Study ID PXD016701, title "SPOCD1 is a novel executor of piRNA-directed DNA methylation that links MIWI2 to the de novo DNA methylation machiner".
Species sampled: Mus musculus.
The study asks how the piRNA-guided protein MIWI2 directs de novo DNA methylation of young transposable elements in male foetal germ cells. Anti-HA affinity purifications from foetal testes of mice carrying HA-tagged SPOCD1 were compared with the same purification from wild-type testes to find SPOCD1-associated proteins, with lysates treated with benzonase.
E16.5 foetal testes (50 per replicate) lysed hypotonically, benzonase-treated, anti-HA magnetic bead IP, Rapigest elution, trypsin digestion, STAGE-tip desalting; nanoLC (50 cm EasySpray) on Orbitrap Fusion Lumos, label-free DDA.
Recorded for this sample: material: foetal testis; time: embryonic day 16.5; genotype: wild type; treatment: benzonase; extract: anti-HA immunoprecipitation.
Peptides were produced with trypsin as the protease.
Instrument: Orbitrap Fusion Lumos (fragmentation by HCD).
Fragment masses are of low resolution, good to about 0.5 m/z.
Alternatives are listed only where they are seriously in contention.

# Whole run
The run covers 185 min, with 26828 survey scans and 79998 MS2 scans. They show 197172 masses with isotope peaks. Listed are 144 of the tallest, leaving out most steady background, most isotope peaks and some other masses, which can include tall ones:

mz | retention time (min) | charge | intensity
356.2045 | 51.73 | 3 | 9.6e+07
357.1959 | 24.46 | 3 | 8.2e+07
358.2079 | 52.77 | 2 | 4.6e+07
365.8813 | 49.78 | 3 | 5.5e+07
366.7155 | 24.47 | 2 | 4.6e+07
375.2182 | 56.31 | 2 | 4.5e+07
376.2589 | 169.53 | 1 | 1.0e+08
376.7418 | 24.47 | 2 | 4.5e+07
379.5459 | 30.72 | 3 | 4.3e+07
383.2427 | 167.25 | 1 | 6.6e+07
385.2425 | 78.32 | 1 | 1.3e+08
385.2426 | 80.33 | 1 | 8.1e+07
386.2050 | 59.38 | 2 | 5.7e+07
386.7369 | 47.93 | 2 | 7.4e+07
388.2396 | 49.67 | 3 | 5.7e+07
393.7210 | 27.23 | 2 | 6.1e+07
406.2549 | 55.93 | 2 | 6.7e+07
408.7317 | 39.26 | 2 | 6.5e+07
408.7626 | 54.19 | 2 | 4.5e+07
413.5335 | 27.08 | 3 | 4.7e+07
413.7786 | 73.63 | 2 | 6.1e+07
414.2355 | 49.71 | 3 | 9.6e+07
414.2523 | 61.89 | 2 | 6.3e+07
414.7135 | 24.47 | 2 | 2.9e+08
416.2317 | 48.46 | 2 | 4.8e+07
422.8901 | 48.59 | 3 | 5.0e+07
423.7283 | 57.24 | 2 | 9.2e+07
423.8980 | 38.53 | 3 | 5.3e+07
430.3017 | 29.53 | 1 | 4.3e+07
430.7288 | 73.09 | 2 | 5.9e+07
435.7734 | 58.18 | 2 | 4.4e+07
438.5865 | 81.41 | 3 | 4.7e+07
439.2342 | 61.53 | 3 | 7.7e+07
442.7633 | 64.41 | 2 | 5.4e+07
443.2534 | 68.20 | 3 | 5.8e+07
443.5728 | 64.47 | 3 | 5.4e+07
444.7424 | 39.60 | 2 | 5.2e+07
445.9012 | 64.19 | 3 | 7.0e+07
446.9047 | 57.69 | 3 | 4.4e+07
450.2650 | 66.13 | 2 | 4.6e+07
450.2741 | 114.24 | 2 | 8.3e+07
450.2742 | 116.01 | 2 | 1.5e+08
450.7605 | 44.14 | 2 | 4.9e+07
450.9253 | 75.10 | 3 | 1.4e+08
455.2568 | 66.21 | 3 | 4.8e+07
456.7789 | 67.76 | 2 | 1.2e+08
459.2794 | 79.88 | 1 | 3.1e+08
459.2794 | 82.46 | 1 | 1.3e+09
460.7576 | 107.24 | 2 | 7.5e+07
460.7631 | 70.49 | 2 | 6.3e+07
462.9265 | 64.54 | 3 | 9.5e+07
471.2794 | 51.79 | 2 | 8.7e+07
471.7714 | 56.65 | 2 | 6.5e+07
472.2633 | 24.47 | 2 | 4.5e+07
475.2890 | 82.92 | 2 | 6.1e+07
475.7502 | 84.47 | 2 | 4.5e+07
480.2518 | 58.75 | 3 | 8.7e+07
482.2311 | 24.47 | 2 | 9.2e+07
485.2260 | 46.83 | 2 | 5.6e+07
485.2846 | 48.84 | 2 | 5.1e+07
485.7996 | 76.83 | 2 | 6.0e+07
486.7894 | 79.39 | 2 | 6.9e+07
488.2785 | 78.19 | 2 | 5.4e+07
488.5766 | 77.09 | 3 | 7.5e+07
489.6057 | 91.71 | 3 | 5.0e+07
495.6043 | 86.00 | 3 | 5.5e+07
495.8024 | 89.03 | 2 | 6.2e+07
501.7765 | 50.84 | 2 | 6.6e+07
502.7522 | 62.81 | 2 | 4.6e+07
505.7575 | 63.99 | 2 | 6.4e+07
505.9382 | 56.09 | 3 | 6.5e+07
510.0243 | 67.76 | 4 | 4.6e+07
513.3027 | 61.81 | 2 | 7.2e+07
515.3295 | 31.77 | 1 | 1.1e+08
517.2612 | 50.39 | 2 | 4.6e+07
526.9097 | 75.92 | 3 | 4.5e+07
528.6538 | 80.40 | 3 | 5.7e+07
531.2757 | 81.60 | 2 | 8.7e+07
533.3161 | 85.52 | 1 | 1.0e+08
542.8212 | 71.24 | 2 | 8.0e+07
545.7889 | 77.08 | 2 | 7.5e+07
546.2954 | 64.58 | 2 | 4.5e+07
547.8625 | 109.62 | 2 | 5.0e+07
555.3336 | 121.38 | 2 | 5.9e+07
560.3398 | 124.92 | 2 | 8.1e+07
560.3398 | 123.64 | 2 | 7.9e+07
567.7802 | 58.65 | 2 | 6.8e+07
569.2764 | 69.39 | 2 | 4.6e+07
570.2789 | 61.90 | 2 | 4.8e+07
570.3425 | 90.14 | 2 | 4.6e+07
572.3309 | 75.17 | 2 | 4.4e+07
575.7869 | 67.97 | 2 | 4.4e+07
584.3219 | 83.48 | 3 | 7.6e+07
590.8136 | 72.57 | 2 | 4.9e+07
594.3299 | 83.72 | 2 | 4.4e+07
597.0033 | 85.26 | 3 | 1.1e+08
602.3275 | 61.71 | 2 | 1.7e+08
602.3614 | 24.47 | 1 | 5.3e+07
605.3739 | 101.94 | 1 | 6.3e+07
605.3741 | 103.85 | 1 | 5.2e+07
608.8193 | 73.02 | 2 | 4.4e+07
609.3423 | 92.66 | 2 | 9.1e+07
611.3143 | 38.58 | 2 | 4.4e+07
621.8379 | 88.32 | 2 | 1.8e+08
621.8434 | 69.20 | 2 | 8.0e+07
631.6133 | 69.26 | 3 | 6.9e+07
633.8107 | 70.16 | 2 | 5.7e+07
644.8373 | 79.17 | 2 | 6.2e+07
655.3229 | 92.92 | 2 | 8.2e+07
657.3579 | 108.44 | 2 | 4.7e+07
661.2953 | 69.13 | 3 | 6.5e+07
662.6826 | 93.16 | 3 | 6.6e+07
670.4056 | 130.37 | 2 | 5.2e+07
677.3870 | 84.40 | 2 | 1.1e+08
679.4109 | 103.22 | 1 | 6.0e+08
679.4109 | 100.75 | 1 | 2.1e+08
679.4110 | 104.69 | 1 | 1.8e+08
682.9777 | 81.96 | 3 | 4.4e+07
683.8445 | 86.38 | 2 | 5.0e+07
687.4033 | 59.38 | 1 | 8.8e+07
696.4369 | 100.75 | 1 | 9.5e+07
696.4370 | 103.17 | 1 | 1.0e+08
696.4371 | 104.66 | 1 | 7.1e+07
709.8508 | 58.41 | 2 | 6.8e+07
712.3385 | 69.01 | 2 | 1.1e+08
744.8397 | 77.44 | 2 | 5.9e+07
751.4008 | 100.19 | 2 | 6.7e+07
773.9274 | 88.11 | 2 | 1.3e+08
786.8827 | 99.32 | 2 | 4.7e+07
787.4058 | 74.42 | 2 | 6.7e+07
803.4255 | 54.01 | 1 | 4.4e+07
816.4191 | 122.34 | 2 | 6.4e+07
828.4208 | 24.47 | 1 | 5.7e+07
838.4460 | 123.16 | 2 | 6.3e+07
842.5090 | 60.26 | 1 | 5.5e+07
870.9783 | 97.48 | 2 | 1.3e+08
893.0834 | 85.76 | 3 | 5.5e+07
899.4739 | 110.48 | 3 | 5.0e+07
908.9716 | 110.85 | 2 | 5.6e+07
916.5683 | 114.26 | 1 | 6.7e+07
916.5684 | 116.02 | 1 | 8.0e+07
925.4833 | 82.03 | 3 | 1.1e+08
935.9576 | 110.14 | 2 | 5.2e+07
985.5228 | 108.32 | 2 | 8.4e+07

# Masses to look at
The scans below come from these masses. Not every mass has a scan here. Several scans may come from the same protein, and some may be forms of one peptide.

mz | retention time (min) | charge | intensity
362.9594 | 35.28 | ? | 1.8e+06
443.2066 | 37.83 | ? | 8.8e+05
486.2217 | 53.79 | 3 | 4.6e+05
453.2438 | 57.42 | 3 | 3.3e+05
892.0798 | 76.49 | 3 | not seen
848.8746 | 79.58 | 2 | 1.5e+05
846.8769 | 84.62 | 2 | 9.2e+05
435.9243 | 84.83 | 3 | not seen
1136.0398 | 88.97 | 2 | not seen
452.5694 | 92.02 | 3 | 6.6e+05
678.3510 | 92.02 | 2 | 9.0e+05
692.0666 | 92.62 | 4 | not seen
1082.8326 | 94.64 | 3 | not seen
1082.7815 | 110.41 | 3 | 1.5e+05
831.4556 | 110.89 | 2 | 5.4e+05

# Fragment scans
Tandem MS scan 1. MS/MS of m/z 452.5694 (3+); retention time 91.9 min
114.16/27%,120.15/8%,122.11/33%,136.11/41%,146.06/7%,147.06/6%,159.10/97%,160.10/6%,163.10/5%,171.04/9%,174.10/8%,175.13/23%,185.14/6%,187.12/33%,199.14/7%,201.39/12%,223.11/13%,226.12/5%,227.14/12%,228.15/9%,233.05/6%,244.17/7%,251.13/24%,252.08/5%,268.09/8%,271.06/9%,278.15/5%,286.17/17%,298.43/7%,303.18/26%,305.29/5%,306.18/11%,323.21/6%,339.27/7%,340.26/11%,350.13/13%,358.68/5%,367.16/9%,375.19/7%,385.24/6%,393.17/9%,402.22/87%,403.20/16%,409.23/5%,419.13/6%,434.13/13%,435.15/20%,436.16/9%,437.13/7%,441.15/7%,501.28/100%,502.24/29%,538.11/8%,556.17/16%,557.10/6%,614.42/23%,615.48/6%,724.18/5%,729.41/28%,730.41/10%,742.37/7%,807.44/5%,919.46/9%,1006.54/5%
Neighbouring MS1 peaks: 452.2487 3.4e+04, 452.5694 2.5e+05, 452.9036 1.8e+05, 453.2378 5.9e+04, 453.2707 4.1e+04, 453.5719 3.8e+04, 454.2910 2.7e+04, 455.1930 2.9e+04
Rank 1: SVYSW[Trp->Kynurenin]DIVVQR (prob. 90%)
Peak labels:
y4	501.28
a2	159.10
y3	402.22
imm. Y	136.11
b2	187.12
y4 isotope	502.24
y6	729.41
y2	303.18
y4 2+	251.13
y5	614.42
y1	175.13
y2-NH3	286.17
y3 isotope	403.20
b3	350.13
y6 isotope	730.41
y7	919.46
b6	742.37
y5 isotope	615.48
y3-NH3	385.24
b5-H2O 2+	305.29
a4	409.23
y8	1006.54

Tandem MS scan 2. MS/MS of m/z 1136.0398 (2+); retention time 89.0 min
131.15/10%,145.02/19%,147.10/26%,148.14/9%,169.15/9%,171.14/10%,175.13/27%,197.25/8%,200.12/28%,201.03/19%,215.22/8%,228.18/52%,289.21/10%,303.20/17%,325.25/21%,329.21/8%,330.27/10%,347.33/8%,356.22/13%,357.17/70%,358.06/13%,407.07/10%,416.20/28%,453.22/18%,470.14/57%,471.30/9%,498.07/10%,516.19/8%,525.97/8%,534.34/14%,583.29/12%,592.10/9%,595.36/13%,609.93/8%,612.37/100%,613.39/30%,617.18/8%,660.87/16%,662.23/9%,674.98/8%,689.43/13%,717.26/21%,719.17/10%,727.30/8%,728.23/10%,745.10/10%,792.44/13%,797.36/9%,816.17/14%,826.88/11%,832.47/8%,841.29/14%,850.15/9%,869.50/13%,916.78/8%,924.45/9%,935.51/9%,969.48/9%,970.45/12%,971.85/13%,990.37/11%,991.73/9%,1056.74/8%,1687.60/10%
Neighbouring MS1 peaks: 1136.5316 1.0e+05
Rank 1: unidentified

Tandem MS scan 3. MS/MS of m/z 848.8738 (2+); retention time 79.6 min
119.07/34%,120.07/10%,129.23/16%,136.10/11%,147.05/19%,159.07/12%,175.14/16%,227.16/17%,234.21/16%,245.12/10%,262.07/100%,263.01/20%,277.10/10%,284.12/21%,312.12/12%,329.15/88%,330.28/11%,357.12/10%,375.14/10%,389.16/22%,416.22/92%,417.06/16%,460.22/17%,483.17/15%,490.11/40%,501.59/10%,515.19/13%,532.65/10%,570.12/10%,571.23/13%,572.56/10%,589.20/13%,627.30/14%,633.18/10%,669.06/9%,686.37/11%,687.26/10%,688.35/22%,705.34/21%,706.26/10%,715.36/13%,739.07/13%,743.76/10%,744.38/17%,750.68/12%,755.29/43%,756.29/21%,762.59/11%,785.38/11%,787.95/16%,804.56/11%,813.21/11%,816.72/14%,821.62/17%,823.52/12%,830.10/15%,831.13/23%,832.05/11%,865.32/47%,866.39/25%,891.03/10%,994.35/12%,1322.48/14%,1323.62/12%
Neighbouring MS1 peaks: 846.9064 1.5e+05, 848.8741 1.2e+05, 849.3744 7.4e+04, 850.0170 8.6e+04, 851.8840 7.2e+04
Rank 1: TC[Carbamidomethyl]IDVNEC[Carbamidomethyl]W[Trp->Kynurenin]VSPGR (prob. 90%)
Peak labels:
b2	262.07
y4	416.22
y3	329.15
y7	865.32
b4	490.11
y7 isotope	866.39
y6-NH3	688.35
y6	705.34
y1	175.14
y4 isotope	417.06
a2	234.21
y11	1322.48
b5-H2O	571.23
b5	589.20
y5	515.19
y3-NH3	312.12
y8	994.35
y11 isotope	1323.62
b3-H2O	357.12
y6 isotope	706.26
b3	375.14

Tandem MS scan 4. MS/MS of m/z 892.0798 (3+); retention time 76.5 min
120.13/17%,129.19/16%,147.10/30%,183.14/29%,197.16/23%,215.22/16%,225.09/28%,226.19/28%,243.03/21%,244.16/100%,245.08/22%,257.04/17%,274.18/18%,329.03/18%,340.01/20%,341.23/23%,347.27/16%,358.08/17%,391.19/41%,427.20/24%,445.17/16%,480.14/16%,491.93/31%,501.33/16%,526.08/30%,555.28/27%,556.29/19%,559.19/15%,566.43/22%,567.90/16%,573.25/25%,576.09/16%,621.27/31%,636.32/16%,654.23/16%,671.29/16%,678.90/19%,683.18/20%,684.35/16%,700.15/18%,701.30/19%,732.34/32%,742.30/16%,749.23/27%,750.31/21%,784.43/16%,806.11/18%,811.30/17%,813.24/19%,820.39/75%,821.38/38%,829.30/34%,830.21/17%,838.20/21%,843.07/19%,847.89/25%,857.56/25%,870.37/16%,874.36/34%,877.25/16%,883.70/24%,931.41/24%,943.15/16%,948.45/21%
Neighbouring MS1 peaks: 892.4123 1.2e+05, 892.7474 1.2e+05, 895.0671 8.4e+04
Rank 1: ELDSQQQNGPIDAENSQAQETFPK (prob. 99%)
Peak labels:
y2	244.16
y7	820.39
y3	391.19
y7 isotope	821.38
b7	829.30
y6-NH3 or y13 2+	732.34
y5	621.27
y1	147.10
b2-H2O	225.09
y6	749.23
b5	573.25
y8-NH3	931.41
y15 2+	838.20
b2	243.03
y8	948.45
b6	701.30
b7 isotope	830.21
imm. F	120.13
b7-H2O or b15-H2O 2+	811.30
b3	358.08
b4	445.17

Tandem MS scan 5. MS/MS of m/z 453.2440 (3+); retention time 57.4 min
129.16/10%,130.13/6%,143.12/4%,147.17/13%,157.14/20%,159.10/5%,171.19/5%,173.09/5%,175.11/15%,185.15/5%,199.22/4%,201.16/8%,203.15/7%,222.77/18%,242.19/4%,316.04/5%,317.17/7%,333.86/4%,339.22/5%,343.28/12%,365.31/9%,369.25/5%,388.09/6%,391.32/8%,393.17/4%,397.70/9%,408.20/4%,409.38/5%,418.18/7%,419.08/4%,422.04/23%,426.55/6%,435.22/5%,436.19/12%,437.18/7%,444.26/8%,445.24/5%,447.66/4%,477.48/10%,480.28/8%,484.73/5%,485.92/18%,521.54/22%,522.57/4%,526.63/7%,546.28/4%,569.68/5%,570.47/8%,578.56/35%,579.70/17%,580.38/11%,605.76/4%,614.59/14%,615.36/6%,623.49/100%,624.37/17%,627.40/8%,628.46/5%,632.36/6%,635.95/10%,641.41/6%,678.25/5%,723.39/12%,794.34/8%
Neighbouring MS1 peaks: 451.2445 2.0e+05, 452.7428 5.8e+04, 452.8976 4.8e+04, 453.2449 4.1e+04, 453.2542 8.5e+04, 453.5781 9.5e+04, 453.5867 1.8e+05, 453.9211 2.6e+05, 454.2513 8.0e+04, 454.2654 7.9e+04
Rank 1: SDNAQIVADIRR (prob. 99%)
Peak labels:
y10 2+	578.56
y7 2+	422.04
y9 2+	521.54
y1-H2O	157.14
y8 2+	485.92
y3 2+	222.77
y1	175.11
y11 2+	635.95
y3	444.26
b3	317.17
b2	203.15
b4	388.09
b2-H2O	185.15

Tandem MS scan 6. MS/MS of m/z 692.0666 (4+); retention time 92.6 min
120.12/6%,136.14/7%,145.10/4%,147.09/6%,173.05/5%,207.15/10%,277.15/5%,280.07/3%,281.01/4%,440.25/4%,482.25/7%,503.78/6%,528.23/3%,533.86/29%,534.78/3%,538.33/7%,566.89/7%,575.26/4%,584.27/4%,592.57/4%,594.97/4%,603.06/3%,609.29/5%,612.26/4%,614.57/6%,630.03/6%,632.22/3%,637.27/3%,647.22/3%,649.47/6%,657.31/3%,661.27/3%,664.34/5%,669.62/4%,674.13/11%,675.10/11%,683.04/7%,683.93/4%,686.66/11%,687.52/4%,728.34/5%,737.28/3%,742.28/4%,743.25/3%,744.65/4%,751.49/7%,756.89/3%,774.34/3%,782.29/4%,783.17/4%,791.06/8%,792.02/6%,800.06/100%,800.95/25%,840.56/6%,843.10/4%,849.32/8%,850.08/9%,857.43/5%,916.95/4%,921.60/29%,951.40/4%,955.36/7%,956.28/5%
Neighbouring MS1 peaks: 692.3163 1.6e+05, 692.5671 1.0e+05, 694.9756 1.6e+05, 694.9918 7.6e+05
Rank 1: TAFEYLDDIVPENYTHEGSQGHSR (prob. 99%)
Peak labels:
y14 2+	800.06
y14 3+	533.86
y18-H2O 3+	675.10
y12 2+	686.66
y15 2+	849.32
imm. Y	136.14
b8	955.36
y13 2+	751.49
imm. F	120.12
y7	728.34
b8 isotope	956.28
b2	173.05
y8	857.43
a2	145.10
b5	612.26

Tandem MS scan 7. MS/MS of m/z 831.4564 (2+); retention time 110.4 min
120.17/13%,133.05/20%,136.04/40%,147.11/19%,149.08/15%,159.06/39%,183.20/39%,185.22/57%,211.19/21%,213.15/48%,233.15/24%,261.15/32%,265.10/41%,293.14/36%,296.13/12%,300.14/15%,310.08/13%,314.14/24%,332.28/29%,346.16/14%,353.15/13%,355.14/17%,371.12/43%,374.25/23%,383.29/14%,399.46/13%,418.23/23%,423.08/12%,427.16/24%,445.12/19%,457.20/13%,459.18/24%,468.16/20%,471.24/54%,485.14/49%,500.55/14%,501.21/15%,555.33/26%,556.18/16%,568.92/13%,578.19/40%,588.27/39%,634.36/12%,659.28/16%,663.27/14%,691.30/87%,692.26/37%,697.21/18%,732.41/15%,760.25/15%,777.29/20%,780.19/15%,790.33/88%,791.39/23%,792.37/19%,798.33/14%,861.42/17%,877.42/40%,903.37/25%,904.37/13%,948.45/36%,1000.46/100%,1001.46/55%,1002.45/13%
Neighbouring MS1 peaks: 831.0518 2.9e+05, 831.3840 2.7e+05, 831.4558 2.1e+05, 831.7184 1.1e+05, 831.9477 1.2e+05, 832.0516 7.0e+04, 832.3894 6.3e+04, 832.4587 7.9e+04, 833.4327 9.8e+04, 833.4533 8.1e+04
Rank 1: unidentified

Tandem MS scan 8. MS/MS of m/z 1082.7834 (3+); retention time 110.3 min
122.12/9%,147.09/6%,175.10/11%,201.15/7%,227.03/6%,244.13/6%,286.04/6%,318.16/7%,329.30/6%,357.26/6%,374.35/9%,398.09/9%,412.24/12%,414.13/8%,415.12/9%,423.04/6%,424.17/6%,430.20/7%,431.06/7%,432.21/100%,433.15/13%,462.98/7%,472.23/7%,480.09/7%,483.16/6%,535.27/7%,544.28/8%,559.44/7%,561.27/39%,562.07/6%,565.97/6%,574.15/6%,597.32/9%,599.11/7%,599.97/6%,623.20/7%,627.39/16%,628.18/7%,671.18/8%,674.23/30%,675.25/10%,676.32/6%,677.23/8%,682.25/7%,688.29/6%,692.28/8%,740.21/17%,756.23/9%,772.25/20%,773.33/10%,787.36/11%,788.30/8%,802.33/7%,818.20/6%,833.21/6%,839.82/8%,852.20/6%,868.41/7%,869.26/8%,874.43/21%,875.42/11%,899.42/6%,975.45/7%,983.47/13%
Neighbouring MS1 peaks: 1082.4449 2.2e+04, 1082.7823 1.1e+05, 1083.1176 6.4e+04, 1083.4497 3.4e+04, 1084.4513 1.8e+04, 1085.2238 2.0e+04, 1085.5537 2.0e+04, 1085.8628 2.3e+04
Rank 1: C[Carbamidomethyl]M[Oxidation]DGFLQDPEGNC[Carbamidomethyl]VDINEC[Carbamidomethyl]TSLLEPC[Carbamidomethyl]R at M+1 (prob. 98%)
Peak labels:
y3	432.21
y4	561.27
y5	674.23
y7	874.43
b6	740.21
b8	983.47
y3 isotope	433.15
y6	787.36
y1	175.10
y7 isotope	875.42
y5 isotope	675.25
y3-NH3	415.12
y4-NH3	544.28
y3-H2O	414.13
y8	975.45
b4	480.09
b7	868.41
y4 isotope	562.07
b3	423.04

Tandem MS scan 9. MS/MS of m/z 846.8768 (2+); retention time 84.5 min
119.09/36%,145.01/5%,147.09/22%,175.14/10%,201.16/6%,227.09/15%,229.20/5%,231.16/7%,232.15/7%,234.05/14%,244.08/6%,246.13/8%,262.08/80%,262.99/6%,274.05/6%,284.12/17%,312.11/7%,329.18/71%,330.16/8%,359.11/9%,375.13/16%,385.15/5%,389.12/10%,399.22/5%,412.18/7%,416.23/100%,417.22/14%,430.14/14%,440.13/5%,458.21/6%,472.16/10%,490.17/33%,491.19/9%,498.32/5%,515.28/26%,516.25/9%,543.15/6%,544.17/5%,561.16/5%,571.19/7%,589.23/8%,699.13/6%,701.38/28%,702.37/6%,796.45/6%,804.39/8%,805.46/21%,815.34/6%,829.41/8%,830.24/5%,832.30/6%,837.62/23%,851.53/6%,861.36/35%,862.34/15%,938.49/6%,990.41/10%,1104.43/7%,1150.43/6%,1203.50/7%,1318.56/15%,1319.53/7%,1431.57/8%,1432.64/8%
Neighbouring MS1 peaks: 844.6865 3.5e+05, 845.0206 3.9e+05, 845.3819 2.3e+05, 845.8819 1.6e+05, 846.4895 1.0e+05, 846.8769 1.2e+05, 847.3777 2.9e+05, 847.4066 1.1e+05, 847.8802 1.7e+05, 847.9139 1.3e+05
Compared with scan 3, this peptide measures about 3.99 Da lighter. Shared peaks include that scan's b2, b3, b4, b5, y1, y3, y4 and y5. Shifted by that mass: scan 3's y6 to 701.38, y7 to 861.36, y8 to 990.41, y11 to 1318.56.
Rank 1: TC[Carbamidomethyl]IDVNEC[Carbamidomethyl]WVSPGR (prob. 99%)
Peak labels:
y4	416.23
b2	262.08
y3	329.18
y7	861.36
b4	490.17
y6	701.38
y5	515.28
parent-H2O 2+	837.62
b3	375.13
y7 isotope	862.34
y11	1318.56
a2	234.05
y4 isotope	417.22
y1	175.14
b4-H2O	472.16
y8	990.41
b4 isotope	491.19
y5 isotope	516.25
y12 isotope	1432.64
a7	804.39
b5	589.23
y12	1431.57
y3-NH3	312.11
b5-H2O	571.19
y2	232.15
y11 isotope	1319.53
y9	1104.43
y10	1203.50
a9	1150.43
y6 isotope	702.37
y13 2+	796.45
b7-NH3	815.34
b2-H2O	244.08
b7	832.30
a5	561.16
y5-NH3	498.32
y4-NH3	399.22

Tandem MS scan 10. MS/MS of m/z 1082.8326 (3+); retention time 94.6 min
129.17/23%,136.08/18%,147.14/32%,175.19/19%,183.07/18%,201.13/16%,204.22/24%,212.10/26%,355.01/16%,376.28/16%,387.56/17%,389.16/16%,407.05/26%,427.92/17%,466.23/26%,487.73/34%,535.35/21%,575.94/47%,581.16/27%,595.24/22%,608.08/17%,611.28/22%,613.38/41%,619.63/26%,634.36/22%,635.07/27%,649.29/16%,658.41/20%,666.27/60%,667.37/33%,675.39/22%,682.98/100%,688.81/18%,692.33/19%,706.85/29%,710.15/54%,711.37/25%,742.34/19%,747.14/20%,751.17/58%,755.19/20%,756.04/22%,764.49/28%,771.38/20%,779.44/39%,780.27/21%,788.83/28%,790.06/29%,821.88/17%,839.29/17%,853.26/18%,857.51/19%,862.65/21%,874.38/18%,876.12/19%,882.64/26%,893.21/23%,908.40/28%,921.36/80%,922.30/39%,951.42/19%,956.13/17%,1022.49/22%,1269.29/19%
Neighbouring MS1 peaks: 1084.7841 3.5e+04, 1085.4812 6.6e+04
Rank 1: ERYNFPNPNPFVEDDM[Oxidation]DKNEIASVAYR (prob. 99%)
Peak labels:
b7	921.36
y6	666.27
b5	710.15
y10 2+	575.94
y7	779.44
b7 isotope	922.30
y6 isotope	667.37
y12 2+	706.85
y13 2+	764.49
y8	908.40
y5	595.24
y9	1022.49
y7 isotope	780.27
y1	175.19
b5-H2O	692.33
y22 2+	1269.29
imm. Y	136.08
b11 2+	688.81
y14 2+	821.88
y6-NH3	649.29

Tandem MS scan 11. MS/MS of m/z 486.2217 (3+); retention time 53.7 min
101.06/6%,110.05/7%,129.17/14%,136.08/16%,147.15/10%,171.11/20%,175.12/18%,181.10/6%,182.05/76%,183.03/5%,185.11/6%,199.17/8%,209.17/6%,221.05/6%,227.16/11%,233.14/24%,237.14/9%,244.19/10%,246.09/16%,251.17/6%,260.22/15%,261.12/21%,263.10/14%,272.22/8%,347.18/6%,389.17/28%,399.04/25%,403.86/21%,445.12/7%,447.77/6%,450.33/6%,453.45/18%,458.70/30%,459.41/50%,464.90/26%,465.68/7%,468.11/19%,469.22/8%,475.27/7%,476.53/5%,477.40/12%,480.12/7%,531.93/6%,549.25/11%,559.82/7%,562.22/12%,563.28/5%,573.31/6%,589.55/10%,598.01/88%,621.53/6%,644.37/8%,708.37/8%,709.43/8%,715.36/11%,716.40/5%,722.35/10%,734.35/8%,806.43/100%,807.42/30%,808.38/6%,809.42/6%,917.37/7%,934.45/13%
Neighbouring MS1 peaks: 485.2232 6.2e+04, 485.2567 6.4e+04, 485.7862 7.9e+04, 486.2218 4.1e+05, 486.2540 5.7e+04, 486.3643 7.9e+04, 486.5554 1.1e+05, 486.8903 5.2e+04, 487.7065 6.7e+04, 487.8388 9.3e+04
Rank 1: DM[Oxidation]PYQPFSKGDR (prob. 99%)
Peak labels:
y7	806.43
y10 2+	598.01
y7 isotope	807.42
y8-H2O 2+	458.70
y10 3+	399.04
y7 2+	403.86
y8 2+	468.11
y1	175.12
imm. Y	136.08
b2	263.10
y8	934.45
y5	562.22
y9 2+	549.25
y6 3+	237.14
y2-H2O	272.22
y6	709.43
y4	475.27
y3	347.18
y5 isotope	563.28

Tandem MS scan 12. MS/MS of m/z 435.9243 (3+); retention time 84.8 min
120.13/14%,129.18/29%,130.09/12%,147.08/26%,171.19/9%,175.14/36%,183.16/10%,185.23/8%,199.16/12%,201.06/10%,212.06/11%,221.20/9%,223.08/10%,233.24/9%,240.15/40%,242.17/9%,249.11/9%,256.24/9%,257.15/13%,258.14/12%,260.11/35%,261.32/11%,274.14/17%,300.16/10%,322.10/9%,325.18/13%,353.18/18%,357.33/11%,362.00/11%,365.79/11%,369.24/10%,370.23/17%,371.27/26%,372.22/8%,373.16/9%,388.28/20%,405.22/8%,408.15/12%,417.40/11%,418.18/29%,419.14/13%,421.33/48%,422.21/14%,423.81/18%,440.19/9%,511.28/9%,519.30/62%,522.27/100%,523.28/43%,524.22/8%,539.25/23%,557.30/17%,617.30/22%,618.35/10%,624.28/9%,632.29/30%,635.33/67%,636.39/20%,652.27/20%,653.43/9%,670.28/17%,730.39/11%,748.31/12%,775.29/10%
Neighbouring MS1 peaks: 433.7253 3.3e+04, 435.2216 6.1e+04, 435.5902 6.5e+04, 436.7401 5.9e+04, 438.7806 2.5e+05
Rank 1: EKEAVLLTFVR at M+1 (prob. 99%)
Peak labels:
y4	522.27
y5	635.33
y3	421.33
y4 isotope	523.28
b2-H2O	240.15
y1	175.14
b5-H2O	539.25
y5 isotope	636.39
b5	557.30
b6	670.28
y2	274.14
y3 isotope	422.21
imm. F	120.13
y2-NH3	257.15
b4-H2O	440.19

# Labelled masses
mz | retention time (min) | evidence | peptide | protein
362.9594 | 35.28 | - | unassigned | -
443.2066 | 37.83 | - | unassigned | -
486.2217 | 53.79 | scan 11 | DM[Oxidation]PYQPFSKGDR | Eif3d
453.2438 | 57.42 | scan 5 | SDNAQIVADIRR | Ighmbp2
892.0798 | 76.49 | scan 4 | ELDSQQQNGPIDAENSQAQETFPK | Smg6
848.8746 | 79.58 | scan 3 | TC[Carbamidomethyl]IDVNEC[Carbamidomethyl]W[Trp->Kynurenin]VSPGR | Fbln2
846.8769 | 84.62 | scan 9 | TC[Carbamidomethyl]IDVNEC[Carbamidomethyl]WVSPGR | Fbln2
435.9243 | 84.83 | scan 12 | EKEAVLLTFVR at M+1 | Ighmbp2
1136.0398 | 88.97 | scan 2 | unassigned | -
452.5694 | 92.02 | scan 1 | SVYSW[Trp->Kynurenin]DIVVQR | Eif3d
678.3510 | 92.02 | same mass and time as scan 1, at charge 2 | SVYSW[Trp->Kynurenin]DIVVQR | Eif3d
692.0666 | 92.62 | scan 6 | TAFEYLDDIVPENYTHEGSQGHSR | Ighmbp2
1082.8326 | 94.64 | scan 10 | ERYNFPNPNPFVEDDM[Oxidation]DKNEIASVAYR | Eif3d
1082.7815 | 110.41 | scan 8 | C[Carbamidomethyl]M[Oxidation]DGFLQDPEGNC[Carbamidomethyl]VDINEC[Carbamidomethyl]TSLLEPC[Carbamidomethyl]R at M+1 | Fbln2
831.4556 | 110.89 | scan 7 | unassigned | -

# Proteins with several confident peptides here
- Scans 1, 10 and 11: 3 peptides of Eukaryotic translation initiation factor 3 subunit D (Eif3d, O70194). These scans cover residues 27-38, 261-271 and 333-359 of its 548 residues.
- Scans 3, 8 and 9: 2 peptides of Fibulin-2 (Fbln2, P37889). These scans cover residues 833-859 and 935-948 of its 1221 residues.
- Scans 5, 6 and 12: 3 peptides of DNA-binding protein SMUBP-2 (Ighmbp2, P40694). These scans cover residues 286-297, 570-580 and 637-660 of its 993 residues.